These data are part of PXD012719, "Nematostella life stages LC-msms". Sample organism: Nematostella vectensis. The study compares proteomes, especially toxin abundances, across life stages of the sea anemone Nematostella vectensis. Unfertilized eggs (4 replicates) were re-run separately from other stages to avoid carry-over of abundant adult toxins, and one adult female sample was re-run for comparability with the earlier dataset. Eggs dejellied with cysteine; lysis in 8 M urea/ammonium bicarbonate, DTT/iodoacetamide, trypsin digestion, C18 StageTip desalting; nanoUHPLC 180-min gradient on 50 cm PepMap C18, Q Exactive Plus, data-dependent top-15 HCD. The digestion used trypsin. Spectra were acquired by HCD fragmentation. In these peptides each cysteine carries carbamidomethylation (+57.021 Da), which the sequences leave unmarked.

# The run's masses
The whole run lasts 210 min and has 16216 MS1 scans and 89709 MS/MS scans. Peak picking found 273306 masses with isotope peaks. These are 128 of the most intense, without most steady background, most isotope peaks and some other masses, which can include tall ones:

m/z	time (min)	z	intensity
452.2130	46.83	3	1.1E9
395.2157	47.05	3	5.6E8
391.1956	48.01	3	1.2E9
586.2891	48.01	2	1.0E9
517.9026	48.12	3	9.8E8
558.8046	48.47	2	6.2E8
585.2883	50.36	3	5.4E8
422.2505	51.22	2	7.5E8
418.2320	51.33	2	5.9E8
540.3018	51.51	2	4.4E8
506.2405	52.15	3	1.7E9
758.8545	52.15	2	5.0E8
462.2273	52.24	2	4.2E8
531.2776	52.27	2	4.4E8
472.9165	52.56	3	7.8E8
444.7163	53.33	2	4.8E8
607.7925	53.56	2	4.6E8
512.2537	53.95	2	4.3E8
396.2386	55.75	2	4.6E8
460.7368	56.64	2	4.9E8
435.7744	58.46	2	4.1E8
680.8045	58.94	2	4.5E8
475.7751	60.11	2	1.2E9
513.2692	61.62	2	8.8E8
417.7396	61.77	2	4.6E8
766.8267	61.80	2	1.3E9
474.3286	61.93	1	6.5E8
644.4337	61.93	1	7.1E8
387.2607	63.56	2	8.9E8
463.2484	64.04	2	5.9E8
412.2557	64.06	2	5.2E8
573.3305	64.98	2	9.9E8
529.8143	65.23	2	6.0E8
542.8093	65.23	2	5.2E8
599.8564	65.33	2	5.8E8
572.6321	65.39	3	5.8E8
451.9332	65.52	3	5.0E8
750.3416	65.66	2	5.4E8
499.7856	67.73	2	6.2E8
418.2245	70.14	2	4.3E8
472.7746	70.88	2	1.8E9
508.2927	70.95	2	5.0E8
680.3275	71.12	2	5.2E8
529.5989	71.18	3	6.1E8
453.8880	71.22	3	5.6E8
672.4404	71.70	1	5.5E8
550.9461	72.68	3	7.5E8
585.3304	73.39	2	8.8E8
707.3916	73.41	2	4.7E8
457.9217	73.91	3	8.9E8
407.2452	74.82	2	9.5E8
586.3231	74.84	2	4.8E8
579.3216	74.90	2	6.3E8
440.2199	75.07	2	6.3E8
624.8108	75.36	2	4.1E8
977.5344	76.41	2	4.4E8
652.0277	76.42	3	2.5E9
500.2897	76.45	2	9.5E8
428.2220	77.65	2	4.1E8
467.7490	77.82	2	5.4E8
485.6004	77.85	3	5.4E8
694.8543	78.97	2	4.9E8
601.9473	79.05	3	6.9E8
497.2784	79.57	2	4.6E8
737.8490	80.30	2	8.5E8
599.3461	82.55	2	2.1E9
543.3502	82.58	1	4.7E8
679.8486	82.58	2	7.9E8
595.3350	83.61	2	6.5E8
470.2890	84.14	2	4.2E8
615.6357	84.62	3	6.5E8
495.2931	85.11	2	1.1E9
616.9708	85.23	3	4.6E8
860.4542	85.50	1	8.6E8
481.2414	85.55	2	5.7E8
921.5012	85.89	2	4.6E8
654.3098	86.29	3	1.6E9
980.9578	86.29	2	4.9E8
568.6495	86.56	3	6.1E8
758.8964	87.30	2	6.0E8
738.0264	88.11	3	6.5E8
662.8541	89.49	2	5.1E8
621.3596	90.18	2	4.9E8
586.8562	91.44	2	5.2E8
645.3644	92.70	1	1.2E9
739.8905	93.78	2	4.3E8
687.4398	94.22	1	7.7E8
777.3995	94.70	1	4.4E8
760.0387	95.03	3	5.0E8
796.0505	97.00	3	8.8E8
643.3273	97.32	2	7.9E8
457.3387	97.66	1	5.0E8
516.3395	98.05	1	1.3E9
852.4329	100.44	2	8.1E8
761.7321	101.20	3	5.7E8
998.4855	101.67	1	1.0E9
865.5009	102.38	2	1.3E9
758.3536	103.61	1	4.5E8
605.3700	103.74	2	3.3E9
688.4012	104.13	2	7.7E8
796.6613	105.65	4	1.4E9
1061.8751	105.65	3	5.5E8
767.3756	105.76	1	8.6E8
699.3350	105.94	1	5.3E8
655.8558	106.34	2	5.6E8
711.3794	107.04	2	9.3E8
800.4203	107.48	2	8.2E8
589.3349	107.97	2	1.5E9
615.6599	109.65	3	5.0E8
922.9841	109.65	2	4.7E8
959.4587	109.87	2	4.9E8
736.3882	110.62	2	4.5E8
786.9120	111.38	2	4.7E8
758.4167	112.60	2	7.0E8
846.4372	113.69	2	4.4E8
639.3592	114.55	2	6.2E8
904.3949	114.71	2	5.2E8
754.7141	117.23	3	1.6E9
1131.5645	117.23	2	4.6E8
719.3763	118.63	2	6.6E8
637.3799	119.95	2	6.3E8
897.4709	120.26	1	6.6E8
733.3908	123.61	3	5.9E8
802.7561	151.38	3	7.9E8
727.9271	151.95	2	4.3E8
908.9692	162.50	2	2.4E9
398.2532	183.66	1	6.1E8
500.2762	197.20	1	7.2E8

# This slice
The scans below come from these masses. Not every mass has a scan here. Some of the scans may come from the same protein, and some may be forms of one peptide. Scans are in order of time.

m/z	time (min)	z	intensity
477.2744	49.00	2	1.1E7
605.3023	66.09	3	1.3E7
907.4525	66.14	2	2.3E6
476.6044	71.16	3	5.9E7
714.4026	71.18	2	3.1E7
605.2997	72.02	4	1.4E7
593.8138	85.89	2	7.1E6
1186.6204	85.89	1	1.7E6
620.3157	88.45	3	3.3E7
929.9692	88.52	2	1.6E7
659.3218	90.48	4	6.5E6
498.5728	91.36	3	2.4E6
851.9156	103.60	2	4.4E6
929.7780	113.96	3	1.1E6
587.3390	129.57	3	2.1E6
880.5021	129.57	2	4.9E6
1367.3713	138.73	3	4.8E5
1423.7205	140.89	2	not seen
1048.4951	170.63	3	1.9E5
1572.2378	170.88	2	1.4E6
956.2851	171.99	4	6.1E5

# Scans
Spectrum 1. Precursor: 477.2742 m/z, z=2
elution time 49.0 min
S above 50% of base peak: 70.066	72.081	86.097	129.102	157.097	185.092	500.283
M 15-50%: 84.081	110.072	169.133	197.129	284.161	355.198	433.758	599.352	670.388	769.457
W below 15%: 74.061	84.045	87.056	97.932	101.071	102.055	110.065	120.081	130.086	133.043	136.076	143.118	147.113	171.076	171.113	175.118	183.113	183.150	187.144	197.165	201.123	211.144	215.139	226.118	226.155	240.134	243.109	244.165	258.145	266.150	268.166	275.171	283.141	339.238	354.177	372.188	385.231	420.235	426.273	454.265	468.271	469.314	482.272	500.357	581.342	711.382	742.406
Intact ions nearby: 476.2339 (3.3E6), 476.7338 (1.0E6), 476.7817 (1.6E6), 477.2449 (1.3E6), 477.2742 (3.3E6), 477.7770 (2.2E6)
Ions assigned:
* 147.113 = y1 +K
* 275.171 = y3 +GA
* 500.283 = y5 +PQ
* 599.352 = y6 +V
* 670.388 = y7 +A
* 769.457 = y8 +V
* 385.231 = y8^2
* 433.758 = y9^2 +P
* 185.092 = b2 +SP
* 284.161 = b3 +V
* 355.198 = b4 +A
* 454.265 = b5 +V
* 129.102 = y1-H2O
* 130.086 = y1-NH3
* 201.123 = y2-NH3
* 258.145 = y3-NH3
* 266.150 = b3-H2O
* 157.097 = a2
* 426.273 = a5
* 468.271 = parent-H2O^2
* 143.118 = VA-CO internal
* 169.133 = PV-CO internal
* 171.113 = VA internal
* 197.129 = PV internal
* 226.118 = PQ internal
* 268.166 = PVA internal
* 283.141 = PQG internal
* 354.177 = PQGA internal
* 70.066 = imm(P)
* 72.081 = imm(V)
* 84.045 = imm(Q-NH3)
* 84.081 = imm(K-NH3)
* 101.071 = imm(Q)
Top candidate: SPVAVPQGAK
Confidence: firm
Protein: Uncharacterized protein (NEMVEDRAFT_v1g160897, A7RNE0)

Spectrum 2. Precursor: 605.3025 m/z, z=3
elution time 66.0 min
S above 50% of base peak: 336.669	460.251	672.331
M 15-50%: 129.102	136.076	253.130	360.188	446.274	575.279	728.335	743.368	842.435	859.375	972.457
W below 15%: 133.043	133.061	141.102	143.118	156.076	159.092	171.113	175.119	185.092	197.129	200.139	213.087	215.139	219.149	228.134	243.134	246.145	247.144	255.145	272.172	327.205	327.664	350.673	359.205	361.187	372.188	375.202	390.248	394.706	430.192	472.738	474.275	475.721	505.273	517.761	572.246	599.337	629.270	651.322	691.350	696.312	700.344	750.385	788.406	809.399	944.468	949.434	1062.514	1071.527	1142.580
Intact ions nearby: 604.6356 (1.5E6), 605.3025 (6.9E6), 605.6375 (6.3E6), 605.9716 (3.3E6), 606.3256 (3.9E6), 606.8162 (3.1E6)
Ions assigned:
* 175.119 = y1 +R
* 272.172 = y2 +P
* 359.205 = y3 +S
* 460.251 = y4 +T
* 575.279 = y5 +D
* 672.331 = y6 +P
* 336.669 = y6^2
* 743.368 = y7 +A
* 372.188 = y7^2
* 842.435 = y8 +V
* 572.246 = b5
* 629.270 = b6 +G
* 728.335 = b7 +V
* 859.375 = b8 +M
* 430.192 = b8^2
* 972.457 = b9 +I
* 1071.527 = b10 +V
* 255.145 = y2-NH3
* 327.664 = y6-H2O^2
* 700.344 = a7
* 944.468 = a9
* 143.118 = VA-CO internal
* 171.113 = VA internal
* 185.092 = SP internal
* 213.087 = PD internal
* 136.076 = imm(Y)
Top candidate: YAAEHGVMIVAPDTSPR
Confidence: firm
Protein: S-formylglutathione hydrolase (NEMVEDRAFT_v1g243067, A7S5U3)

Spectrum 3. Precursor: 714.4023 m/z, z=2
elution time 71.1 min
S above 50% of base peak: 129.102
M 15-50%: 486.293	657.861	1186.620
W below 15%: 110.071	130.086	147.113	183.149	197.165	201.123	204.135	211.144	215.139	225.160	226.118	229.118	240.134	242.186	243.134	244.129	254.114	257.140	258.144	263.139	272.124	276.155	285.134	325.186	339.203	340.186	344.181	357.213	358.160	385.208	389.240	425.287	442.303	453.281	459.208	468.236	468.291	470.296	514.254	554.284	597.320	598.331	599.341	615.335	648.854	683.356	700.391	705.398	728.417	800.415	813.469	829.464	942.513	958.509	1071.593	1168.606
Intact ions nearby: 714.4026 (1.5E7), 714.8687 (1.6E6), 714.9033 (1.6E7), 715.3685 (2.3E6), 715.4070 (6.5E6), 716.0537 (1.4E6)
Ions assigned:
* 147.113 = y1 +K
* 276.155 = y2 +E
* 389.240 = y3 +L
* 486.293 = y4 +P
* 615.335 = y5 +E
* 728.417 = y6 +L
* 829.464 = y7 +T
* 958.509 = y8 +E
* 1071.593 = y9 +L
* 1186.620 = y10 +D
* 657.861 = y11^2 +K
* 242.186 = b2 +IK
* 357.213 = b3 +D
* 470.296 = b4 +L
* 599.341 = b5 +E
* 700.391 = b6 +T
* 813.469 = b7 +L
* 942.513 = b8 +E
* 129.102 = y1-H2O
* 130.086 = y1-NH3
* 258.144 = y2-H2O
* 597.320 = y5-H2O
* 1168.606 = y10-H2O
* 648.854 = y11-H2O^2
* 225.160 = b2-NH3
* 339.203 = b3-H2O
* 340.186 = b3-NH3
* 683.356 = b6-NH3
* 442.303 = a4
* 705.398 = parent-H2O^2
* 183.149 = PL-CO internal
* 201.123 = DL-CO internal
* 211.144 = PL internal
* 215.139 = TL internal
* 229.118 = DL internal
* 243.134 = LE internal
* 244.129 = KD internal
* 344.181 = LET internal
* 358.160 = DLE internal
* 459.208 = DLET internal
Top candidate: IKDLETLEPLEK
Confidence: firm
Protein: Acidic leucine-rich nuclear phosphoprotein 32 family member A (NEMVEDRAFT_v1g104042, A7S469)

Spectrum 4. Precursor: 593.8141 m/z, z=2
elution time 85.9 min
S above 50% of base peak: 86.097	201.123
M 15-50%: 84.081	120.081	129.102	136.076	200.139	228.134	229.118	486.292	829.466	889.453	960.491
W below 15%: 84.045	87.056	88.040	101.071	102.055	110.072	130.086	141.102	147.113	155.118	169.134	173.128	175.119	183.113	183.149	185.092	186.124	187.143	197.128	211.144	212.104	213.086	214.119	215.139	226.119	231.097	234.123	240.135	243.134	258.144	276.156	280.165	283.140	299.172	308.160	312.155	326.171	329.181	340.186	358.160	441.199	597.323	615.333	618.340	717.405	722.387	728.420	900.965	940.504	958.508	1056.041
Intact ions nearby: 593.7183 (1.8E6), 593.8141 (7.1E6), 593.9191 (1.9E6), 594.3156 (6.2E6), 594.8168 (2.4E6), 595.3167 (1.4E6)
Compared with scan 3, this peptide measures about 241.18 Da lighter. Recurring here: scan 3's y1, y2, y4, y5, y6, y7 and y8. Shifted by that mass: scan 3's b4 to 229.118 (b2 here), b5 to 358.160 (b3 here).
Ions assigned:
* 147.113 = y1 +K
* 276.156 = y2 +E
* 486.292 = y4 +PL
* 615.333 = y5 +E
* 728.420 = y6 +L
* 829.466 = y7 +T
* 958.508 = y8 +E
* 229.118 = b2 +DL
* 358.160 = b3 +E
* 129.102 = y1-H2O
* 130.086 = y1-NH3
* 258.144 = y2-H2O
* 597.323 = y5-H2O
* 940.504 = y8-H2O
* 441.199 = b4-H2O
* 88.040 = a1
* 201.123 = a2
* 183.149 = PL-CO internal
* 187.143 = TL-CO internal
* 197.128 = TL-H2O internal
* 211.144 = PL internal
* 213.086 = ET-H2O internal
* 215.139 = TL internal
* 231.097 = ET internal
* 243.134 = LE internal
* 340.186 = LEP internal
* 84.045 = imm(E-H2O)
* 84.081 = imm(K-NH3)
* 86.097 = imm(L/I)
* 102.055 = imm(E)
Top candidate: DLETLEPLEK
Confidence: firm
Protein: Acidic leucine-rich nuclear phosphoprotein 32 family member A (NEMVEDRAFT_v1g104042, A7S469)

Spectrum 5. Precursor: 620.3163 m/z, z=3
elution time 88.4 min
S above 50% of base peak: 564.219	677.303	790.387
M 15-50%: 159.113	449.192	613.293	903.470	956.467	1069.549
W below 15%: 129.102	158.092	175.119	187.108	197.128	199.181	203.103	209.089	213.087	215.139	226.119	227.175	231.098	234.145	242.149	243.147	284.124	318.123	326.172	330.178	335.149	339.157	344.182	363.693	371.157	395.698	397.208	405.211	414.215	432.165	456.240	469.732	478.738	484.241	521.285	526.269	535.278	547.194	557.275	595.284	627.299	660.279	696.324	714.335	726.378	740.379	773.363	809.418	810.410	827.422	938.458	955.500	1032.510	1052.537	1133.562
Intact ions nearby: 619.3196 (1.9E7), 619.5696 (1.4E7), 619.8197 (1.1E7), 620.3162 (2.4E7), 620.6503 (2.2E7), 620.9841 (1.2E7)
Ions assigned:
* 175.119 = y1 +R
* 335.149 = y2 +C
* 449.192 = y3 +N
* 564.219 = y4 +D
* 677.303 = y5 +L
* 339.157 = y5^2
* 790.387 = y6 +I
* 395.698 = y6^2
* 903.470 = y7 +L
* 1032.510 = y8 +E
* 1133.562 = y9 +T
* 243.147 = b2 +NK
* 330.178 = b3 +S
* 613.293 = b6 +PGE
* 726.378 = b7 +I
* 363.693 = b7^2
* 827.422 = b8 +T
* 414.215 = b8^2
* 956.467 = b9 +E
* 478.738 = b9^2
* 1069.549 = b10 +L
* 535.278 = b10^2
* 158.092 = y1-NH3
* 318.123 = y2-NH3
* 432.165 = y3-NH3
* 547.194 = y4-NH3
* 660.279 = y5-NH3
* 773.363 = y6-NH3
* 226.119 = b2-NH3
* 595.284 = b6-H2O
* 809.418 = b8-H2O
* 405.211 = b8-H2O^2
* 938.458 = b9-H2O
* 469.732 = b9-H2O^2
* 526.269 = b10-H2O^2
* 197.128 = IT-H2O internal
* 199.181 = LI-CO internal
* 203.103 = TE-CO internal
* 213.087 = TE-H2O internal
* 215.139 = IT internal
* 227.175 = LI internal
* 231.098 = TE internal
* 284.124 = PGE internal
* 326.172 = EIT-H2O internal
* 344.182 = EIT internal
* 371.157 = SPGE internal
* 397.208 = PGEI internal
* 627.299 = PGEITE internal
Top candidate: NKSPGEITELILDNCR
Confidence: firm
Protein: Acidic leucine-rich nuclear phosphoprotein 32 family member A (NEMVEDRAFT_v1g104042, A7S469)

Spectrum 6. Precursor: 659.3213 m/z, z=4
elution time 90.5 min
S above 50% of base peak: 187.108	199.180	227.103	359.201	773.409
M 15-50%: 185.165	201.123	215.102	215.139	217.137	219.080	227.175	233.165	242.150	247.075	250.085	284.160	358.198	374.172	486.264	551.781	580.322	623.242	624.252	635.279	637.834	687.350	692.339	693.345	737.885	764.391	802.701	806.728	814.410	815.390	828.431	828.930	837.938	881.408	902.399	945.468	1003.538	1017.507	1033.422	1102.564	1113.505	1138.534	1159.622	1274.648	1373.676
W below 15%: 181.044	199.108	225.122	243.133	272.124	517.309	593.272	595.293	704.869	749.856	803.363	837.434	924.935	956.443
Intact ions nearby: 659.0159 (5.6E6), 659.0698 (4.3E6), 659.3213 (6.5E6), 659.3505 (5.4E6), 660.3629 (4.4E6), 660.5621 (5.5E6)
Ions assigned: none made
Top candidate: no confident match

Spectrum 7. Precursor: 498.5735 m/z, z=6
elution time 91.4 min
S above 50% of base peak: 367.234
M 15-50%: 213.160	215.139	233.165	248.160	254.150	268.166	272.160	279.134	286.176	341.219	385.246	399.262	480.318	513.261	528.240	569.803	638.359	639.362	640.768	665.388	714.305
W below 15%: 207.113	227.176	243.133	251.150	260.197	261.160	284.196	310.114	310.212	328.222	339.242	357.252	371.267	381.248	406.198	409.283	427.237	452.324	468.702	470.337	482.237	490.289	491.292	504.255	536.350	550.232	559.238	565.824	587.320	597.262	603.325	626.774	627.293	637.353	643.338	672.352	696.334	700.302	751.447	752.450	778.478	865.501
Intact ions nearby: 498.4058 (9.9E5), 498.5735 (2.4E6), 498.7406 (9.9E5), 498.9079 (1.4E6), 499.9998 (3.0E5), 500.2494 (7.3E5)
Ions assigned:
* 248.160 = y2 +TK
* 603.325 = y5 +AFH
* 427.237 = y7^2 +HI
* 513.261 = y9^2 +GD
* 569.803 = y10^2 +I
* 643.338 = y11^2 +F
* 559.238 = b9^2
* 640.768 = b10^2 +Y
* 714.305 = b11^2 +F
* 504.255 = y9-H2O^2
* 468.702 = b8-H2O^2
* 550.232 = b9-H2O^2
Top candidate: KHEGYDHSYYFVSSFIGDHIAFHTK with an M+1 precursor
Confidence: good
Protein: S-formylglutathione hydrolase (NEMVEDRAFT_v1g243067, A7S5U3)

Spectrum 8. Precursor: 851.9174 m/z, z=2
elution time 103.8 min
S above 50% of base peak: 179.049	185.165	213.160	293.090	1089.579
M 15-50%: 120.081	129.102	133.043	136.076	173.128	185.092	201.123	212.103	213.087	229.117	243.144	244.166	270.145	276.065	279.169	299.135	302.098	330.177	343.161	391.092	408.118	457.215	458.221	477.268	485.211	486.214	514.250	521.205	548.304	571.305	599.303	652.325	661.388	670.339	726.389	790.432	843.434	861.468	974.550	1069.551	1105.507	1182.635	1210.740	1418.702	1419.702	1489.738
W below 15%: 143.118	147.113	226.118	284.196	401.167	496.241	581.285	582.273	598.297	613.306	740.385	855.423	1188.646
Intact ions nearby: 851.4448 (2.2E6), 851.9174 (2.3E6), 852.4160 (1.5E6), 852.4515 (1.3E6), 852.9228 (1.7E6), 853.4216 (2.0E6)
Compared with scan 5, the neutral mass is about 156.11 Da lighter. Recurring here: scan 5's b2, b3, b7 and b10. Moved by the same mass: that scan's y2 to 179.049 (y1 here), y3 to 293.090 (y2 here), y4 to 408.118 (y3 here), y5 to 521.205 (y4 here).
Ions assigned:
* 179.049 = y1 +C
* 293.090 = y2 +N
* 408.118 = y3 +D
* 521.205 = y4 +L
* 243.144 = b2 +NK
* 330.177 = b3 +S
* 726.389 = b7
* 1069.551 = b10 +TEL
* 1182.635 = b11 +I
* 276.065 = y2-NH3
* 391.092 = y3-NH3
* 226.118 = b2-NH3
* 343.161 = LDN internal
* 133.043 = imm(C(cam))
Top candidate: NKSPGEITELILDNC
Confidence: firm
Protein: Acidic leucine-rich nuclear phosphoprotein 32 family member A (NEMVEDRAFT_v1g104042, A7S469)

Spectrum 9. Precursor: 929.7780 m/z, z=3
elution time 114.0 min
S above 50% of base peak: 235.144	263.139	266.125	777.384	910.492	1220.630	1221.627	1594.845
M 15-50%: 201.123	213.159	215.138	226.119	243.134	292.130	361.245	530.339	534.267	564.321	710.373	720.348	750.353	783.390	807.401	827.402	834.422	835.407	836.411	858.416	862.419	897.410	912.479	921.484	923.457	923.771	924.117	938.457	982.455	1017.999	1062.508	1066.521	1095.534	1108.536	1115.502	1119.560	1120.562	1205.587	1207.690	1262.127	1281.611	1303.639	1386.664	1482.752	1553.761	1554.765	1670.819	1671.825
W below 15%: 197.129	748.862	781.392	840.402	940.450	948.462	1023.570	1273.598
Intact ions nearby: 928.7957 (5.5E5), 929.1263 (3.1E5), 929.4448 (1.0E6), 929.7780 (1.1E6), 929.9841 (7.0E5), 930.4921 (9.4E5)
Ions assigned:
* 564.321 = y4
* 807.401 = y6 +QD
* 938.457 = y7 +M
* 1066.521 = y8 +Q
* 1281.611 = y10 +SQ
* 243.134 = b2 +EL
* 720.348 = b6
* 982.455 = b17-NH3^2
* 215.138 = a2
* 923.771 = parent-H2O^3
* 924.117 = parent-NH3^3
Top candidate: ELSDKFQTTIN[Deamidated]DISQQMQDNFKR
Confidence: fair
Also possible: ELSDKFQ[Deamidated]TTINDISQQMQDNFKR, speculative
Protein: Uncharacterized protein (NEMVEDRAFT_v1g50857, A7SRZ4), if the peptide is right

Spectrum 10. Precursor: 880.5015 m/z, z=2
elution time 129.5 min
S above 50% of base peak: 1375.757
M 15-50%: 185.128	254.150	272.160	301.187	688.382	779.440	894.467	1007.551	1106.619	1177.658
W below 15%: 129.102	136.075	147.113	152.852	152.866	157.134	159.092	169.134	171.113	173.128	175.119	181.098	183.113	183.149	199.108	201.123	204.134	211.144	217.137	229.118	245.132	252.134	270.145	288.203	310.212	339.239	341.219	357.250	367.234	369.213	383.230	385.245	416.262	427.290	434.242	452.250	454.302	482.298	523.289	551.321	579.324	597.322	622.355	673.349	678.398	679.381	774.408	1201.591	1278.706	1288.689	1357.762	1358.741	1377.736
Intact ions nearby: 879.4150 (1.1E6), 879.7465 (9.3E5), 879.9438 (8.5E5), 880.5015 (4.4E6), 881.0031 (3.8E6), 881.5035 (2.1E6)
Ions assigned:
* 175.119 = y1 +R
* 288.203 = y2 +I
* 416.262 = y3 +Q
* 579.324 = y4 +Y
* 678.398 = y5 +V
* 779.440 = y6 +T
* 894.467 = y7 +D
* 1007.551 = y8 +L
* 1106.619 = y9 +V
* 1177.658 = y10 +A
* 1278.706 = y11 +T
* 1375.757 = y12 +P
* 688.382 = y12^2
* 185.128 = b2 +LA
* 272.160 = b3 +S
* 385.245 = b4 +L
* 482.298 = b5 +P
* 1358.741 = y12-NH3
* 679.381 = y12-H2O^2
* 254.150 = b3-H2O
* 367.234 = b4-H2O
* 157.134 = a2
* 357.250 = a4
* 454.302 = a5
* 171.113 = AV internal
* 173.128 = SL-CO internal
* 181.098 = PT-H2O internal
* 183.113 = SL-H2O internal
* 183.149 = LP-CO internal
* 199.108 = PT internal
* 201.123 = SL internal
* 211.144 = LP internal
* 229.118 = LD internal
* 252.134 = PTA-H2O internal
* 270.145 = PTA internal
* 369.213 = ASLP internal
* 383.230 = LPTA internal
* 597.322 = PTAVLD internal
* 136.075 = imm(Y)
Top candidate: LASLPTAVLDTVYQIR
Confidence: firm
Protein: Uncharacterized protein (NEMVEDRAFT_v1g160897, A7RNE0)

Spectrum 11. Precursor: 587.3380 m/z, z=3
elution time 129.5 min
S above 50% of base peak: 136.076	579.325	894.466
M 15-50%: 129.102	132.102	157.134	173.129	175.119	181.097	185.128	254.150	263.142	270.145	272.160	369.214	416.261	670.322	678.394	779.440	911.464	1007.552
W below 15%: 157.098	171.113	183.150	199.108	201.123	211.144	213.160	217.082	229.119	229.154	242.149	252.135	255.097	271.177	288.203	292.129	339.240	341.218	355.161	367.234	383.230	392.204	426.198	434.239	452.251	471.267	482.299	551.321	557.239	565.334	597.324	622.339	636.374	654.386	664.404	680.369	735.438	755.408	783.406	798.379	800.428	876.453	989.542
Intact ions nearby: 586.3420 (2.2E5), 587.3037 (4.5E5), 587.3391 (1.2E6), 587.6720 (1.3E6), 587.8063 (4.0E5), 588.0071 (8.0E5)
Same neutral mass as scan 10, at another charge and at about the same time. The peaks in common include that scan's y1, y2, y3, y4, y5, y6, y7 and y8.
Ions assigned:
* 175.119 = y1 +R
* 288.203 = y2 +I
* 416.261 = y3 +Q
* 579.325 = y4 +Y
* 678.394 = y5 +V
* 779.440 = y6 +T
* 894.466 = y7 +D
* 1007.552 = y8 +L
* 185.128 = b2 +LA
* 272.160 = b3 +S
* 482.299 = b5 +LP
* 654.386 = b7 +TA
* 271.177 = y2-NH3
* 876.453 = y7-H2O
* 989.542 = y8-H2O
* 254.150 = b3-H2O
* 367.234 = b4-H2O
* 565.334 = b6-H2O
* 636.374 = b7-H2O
* 735.438 = b8-H2O
* 157.134 = a2
* 171.113 = AV internal
* 173.129 = SL-CO internal
* 181.097 = PT-H2O internal
* 183.150 = LP-CO internal
* 199.108 = PT internal
* 201.123 = SL internal
* 211.144 = LP internal
* 213.160 = VL internal
* 217.082 = DT internal
* 229.119 = LD internal
* 242.149 = QI internal
* 252.135 = PTA-H2O internal
* 270.145 = PTA internal
* 292.129 = YQ internal
* 369.214 = ASLP internal
* 383.230 = LPTA internal
* 597.324 = PTAVLD internal
* 136.076 = imm(Y)
Top candidate: LASLPTAVLDTVYQIR
Confidence: firm
Protein: Uncharacterized protein (NEMVEDRAFT_v1g160897, A7RNE0)

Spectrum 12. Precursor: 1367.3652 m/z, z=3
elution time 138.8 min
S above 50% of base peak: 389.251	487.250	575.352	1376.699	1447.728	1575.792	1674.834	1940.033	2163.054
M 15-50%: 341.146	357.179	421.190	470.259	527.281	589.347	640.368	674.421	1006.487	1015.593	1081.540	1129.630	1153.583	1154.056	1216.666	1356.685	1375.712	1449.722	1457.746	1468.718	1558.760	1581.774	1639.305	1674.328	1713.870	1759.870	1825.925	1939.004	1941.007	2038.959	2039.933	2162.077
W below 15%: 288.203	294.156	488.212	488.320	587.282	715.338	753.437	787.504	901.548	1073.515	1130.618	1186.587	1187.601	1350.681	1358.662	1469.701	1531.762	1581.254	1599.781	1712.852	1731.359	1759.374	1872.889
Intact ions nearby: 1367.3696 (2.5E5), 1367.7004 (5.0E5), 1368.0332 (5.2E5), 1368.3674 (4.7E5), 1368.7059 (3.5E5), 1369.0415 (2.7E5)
Ions assigned:
* 288.203 = y2 +LR
* 389.251 = y3 +T
* 488.320 = y4 +V
* 575.352 = y5 +S
* 674.421 = y6 +V
* 787.504 = y7 +L
* 901.548 = y8 +N
* 1015.593 = y9 +N
* 1129.630 = y10 +N
* 1216.666 = y11 +S
* 1376.699 = y12 +C
* 1575.792 = y14 +QA
* 1674.834 = y15 +V
* 2162.077 = y19
* 1081.540 = y19^2
* 1375.712 = y24^2
* 1674.328 = y29^2
* 1759.374 = y31^2 +GL
* 640.368 = b6
* 1350.681 = b12
* 1447.728 = b13 +P
* 1712.852 = b15 +HQ
* 1825.925 = b16 +L
* 1939.004 = b17 +L
* 1713.870 = b30^2
* 1558.760 = y14-NH3
* 341.146 = PEN internal
* 357.179 = IDQ internal
* 470.259 = LIDQ internal
* 488.212 = PENF internal
* 587.282 = PENFV internal
* 589.347 = PHQLL internal
* 715.338 = PENFVQ internal
* 1759.870 = y31^2 M+1
Top candidate: ILIDQGLADTFYPHQLLPENFVQACSNNNLVSVTLR
Confidence: firm
Protein: S-formylglutathione hydrolase (NEMVEDRAFT_v1g243067, A7S5U3)

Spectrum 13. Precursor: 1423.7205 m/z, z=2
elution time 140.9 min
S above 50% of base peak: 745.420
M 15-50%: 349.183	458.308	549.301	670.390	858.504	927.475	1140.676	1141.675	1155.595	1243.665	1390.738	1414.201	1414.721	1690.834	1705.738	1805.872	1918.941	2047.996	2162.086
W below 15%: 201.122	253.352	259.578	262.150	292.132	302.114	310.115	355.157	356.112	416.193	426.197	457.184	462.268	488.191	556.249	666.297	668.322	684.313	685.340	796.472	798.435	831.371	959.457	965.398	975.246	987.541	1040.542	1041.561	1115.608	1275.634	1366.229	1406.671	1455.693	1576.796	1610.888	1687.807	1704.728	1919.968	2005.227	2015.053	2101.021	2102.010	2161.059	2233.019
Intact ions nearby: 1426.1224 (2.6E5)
Ions assigned:
* 262.150 = y2 +SR
* 349.183 = y3 +S
* 462.268 = y4 +I
* 549.301 = y5 +S
* 745.420 = y7 +PV
* 858.504 = y8 +L
* 987.541 = y9 +E
* 1115.608 = y10 +Q
* 1243.665 = y11 +Q
* 1390.738 = y12 +F
* 1576.796 = y13 +W
* 1690.834 = y14 +N
* 1805.872 = y15 +D
* 1918.941 = y16 +L
* 2047.996 = y17 +E
* 2161.059 = y18 +L
* 685.340 = b6
* 798.435 = b7 +L
* 927.475 = b8 +E
* 1040.542 = b9 +L
* 1155.595 = b10 +D
* 1455.693 = b12 +NW
* 2101.021 = b17
* 426.197 = b4-H2O
* 668.322 = b6-NH3
* 1414.201 = parent-H2O^2
* 1414.721 = parent-NH3^2
* 201.122 = SI internal
* 2102.010 = b17 M+1
Top candidate: DKAEQLLELDNWFQQELPVSISSR with an M+1 precursor
Confidence: firm
Protein: Uncharacterized protein (NEMVEDRAFT_v1g124011, A7SMR4)

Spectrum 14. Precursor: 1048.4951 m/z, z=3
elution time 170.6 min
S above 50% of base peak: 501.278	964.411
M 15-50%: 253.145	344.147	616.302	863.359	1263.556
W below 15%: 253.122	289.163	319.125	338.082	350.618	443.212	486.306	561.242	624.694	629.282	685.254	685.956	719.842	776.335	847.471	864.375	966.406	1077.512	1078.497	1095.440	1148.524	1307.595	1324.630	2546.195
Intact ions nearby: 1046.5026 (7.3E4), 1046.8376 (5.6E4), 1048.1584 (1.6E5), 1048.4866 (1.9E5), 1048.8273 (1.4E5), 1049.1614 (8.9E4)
Ions assigned:
* 501.278 = y4
* 616.302 = y5 +D
* 776.335 = y6 +C
* 863.359 = y7 +S
* 964.411 = y8 +T
* 1077.512 = y9 +I
* 1148.524 = y10 +A
* 1263.556 = y11 +D
* 561.242 = b5
* 1324.630 = b12
* 1095.440 = b10-NH3
* 1307.595 = b12-NH3
* 344.147 = IDD internal
* 443.212 = VIDD internal
Top candidate: NFNNASAETYLVIDDVIDAITSCDPQTR with an M+1 precursor
Confidence: good
Protein: Uncharacterized protein (NEMVEDRAFT_v1g160897, A7RNE0)

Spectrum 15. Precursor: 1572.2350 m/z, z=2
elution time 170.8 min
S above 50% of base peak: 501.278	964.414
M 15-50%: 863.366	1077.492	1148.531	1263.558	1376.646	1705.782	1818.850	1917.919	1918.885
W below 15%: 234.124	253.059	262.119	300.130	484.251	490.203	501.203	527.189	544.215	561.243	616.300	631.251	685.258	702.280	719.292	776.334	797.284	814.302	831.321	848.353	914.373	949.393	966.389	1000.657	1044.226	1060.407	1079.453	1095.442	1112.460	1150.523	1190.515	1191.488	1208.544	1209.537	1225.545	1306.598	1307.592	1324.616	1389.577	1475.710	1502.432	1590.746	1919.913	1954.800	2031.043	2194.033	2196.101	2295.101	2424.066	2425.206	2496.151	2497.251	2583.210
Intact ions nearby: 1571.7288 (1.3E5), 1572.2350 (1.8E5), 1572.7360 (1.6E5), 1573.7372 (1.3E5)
Ions assigned:
* 501.278 = y4
* 616.300 = y5 +D
* 776.334 = y6 +C
* 863.366 = y7 +S
* 964.414 = y8 +T
* 1077.492 = y9 +I
* 1148.531 = y10 +A
* 1263.558 = y11 +D
* 1376.646 = y12 +I
* 1475.710 = y13 +V
* 1590.746 = y14 +D
* 1705.782 = y15 +D
* 1818.850 = y16 +I
* 1917.919 = y17 +V
* 2295.101 = y20 +TYL
* 262.119 = b2 +NF
* 490.203 = b4 +NN
* 561.243 = b5 +A
* 848.353 = b8 +SAE
* 949.393 = b9 +T
* 1112.460 = b10 +Y
* 1225.545 = b11 +L
* 1324.616 = b12 +V
* 484.251 = y4-NH3
* 544.215 = b5-NH3
* 631.251 = b6-NH3
* 702.280 = b7-NH3
* 831.321 = b8-NH3
* 1095.442 = b10-NH3
* 1306.598 = b12-H2O
* 1307.592 = b12-NH3
* 234.124 = a2
* 300.130 = NNA internal
Top candidate: NFNNASAETYLVIDDVIDAITSCDPQTR with an M+1 precursor
Confidence: firm
Protein: Uncharacterized protein (NEMVEDRAFT_v1g160897, A7RNE0)

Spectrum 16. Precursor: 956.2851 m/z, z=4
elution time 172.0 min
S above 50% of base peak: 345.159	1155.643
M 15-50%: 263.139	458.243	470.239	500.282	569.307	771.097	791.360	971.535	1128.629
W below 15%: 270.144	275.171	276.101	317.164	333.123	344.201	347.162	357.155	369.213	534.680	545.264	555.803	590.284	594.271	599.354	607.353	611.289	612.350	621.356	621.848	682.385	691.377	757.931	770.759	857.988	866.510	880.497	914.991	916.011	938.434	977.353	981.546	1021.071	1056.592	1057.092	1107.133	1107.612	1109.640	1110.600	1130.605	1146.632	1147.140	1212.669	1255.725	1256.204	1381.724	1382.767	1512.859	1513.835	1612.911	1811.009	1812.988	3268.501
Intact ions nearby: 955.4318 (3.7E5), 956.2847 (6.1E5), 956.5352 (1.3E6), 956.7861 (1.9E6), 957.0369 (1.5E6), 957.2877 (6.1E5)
Against scan 1, this peptide measures about 2868.58 Da heavier. The peaks in common include scan 1's y3, y5 and y6.
Ions assigned:
* 275.171 = y3 +GAK
* 500.282 = y5 +PQ
* 599.354 = y6 +V
* 866.510 = y9 +PVA
* 1109.640 = y11 +RS
* 1513.835 = y14 +YQI
* 1612.911 = y15 +V
* 914.991 = y17^2 +DT
* 971.535 = y18^2 +L
* 1021.071 = y19^2 +V
* 1056.592 = y20^2 +A
* 1107.133 = y21^2 +T
* 1155.643 = y22^2 +P
* 770.759 = y22^3
* 1255.725 = y24^2 +SL
* 880.497 = b8
* 981.546 = b9 +T
* 1128.629 = b10 +F
* 621.356 = b11^2 +L
* 1512.859 = b14 +ASL
* 1811.009 = y17-H2O
* 1147.140 = y22-NH3^2
* 1110.600 = b10-H2O
* 555.803 = b10-H2O^2
* 612.350 = b11-H2O^2
* 1381.724 = b13-H2O
* 691.377 = b13-H2O^2
* 1146.632 = b22-NH3^2
* 263.139 = VY internal
* 270.144 = PTA internal
* 369.213 = ASLP internal
* 1057.092 = y20^2 M+1
Top candidate: VGTFTKVFTFLASLPTAVLDTVYQIRSPVAVPQGAK
Confidence: firm
Protein: Uncharacterized protein (NEMVEDRAFT_v1g160897, A7RNE0)

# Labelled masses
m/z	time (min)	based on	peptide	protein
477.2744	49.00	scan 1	SPVAVPQGAK	Uncharacterized protein (A7RNE0)
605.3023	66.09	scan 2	YAAEHGVMIVAPDTSPR	S-formylglutathione hydrolase (A7S5U3)
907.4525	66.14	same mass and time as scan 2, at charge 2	YAAEHGVMIVAPDTSPR	S-formylglutathione hydrolase (A7S5U3)
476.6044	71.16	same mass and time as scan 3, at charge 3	IKDLETLEPLEK	Acidic leucine-rich nuclear phosphoprotein 32 family member A (A7S469)
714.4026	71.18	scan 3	IKDLETLEPLEK	Acidic leucine-rich nuclear phosphoprotein 32 family member A (A7S469)
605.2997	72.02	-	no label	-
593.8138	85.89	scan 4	DLETLEPLEK	Acidic leucine-rich nuclear phosphoprotein 32 family member A (A7S469)
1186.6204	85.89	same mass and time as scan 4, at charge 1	DLETLEPLEK	Acidic leucine-rich nuclear phosphoprotein 32 family member A (A7S469)
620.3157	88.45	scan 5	NKSPGEITELILDNCR	Acidic leucine-rich nuclear phosphoprotein 32 family member A (A7S469)
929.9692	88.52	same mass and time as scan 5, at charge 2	NKSPGEITELILDNCR	Acidic leucine-rich nuclear phosphoprotein 32 family member A (A7S469)
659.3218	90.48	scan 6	no label	-
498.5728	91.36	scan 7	KHEGYDHSYYFVSSFIGDHIAFHTK with an M+1 precursor	S-formylglutathione hydrolase (A7S5U3)
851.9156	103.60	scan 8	NKSPGEITELILDNC	Acidic leucine-rich nuclear phosphoprotein 32 family member A (A7S469)
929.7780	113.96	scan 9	ELSDKFQTTIN[Deamidated]DISQQMQDNFKR (uncertain)	Uncharacterized protein (A7SRZ4), if the peptide is right
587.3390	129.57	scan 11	LASLPTAVLDTVYQIR	Uncharacterized protein (A7RNE0)
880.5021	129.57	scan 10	LASLPTAVLDTVYQIR	Uncharacterized protein (A7RNE0)
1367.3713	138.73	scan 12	ILIDQGLADTFYPHQLLPENFVQACSNNNLVSVTLR	S-formylglutathione hydrolase (A7S5U3)
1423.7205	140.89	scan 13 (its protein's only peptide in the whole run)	DKAEQLLELDNWFQQELPVSISSR with an M+1 precursor	Uncharacterized protein (A7SMR4) (rests on one peptide)
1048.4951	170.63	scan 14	NFNNASAETYLVIDDVIDAITSCDPQTR with an M+1 precursor	Uncharacterized protein (A7RNE0)
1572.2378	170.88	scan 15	NFNNASAETYLVIDDVIDAITSCDPQTR with an M+1 precursor	Uncharacterized protein (A7RNE0)
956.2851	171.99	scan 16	VGTFTKVFTFLASLPTAVLDTVYQIRSPVAVPQGAK	Uncharacterized protein (A7RNE0)

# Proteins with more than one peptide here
- Scans 1, 10, 11, 14, 15 and 16: 4 peptides of Uncharacterized protein (NEMVEDRAFT_v1g160897, A7RNE0). These scans cover residues 257-284 and 287-322 of its 325 residues.
- Scans 2, 7 and 12: 3 peptides of S-formylglutathione hydrolase (NEMVEDRAFT_v1g243067, A7S5U3). These scans cover residues 70-86 and 218-278 of its 279 residues.
- Scans 3, 4, 5 and 8: 4 peptides of Acidic leucine-rich nuclear phosphoprotein 32 family member A (NEMVEDRAFT_v1g104042, A7S469). These scans cover residues 11-26 and 95-106 of its 145 residues.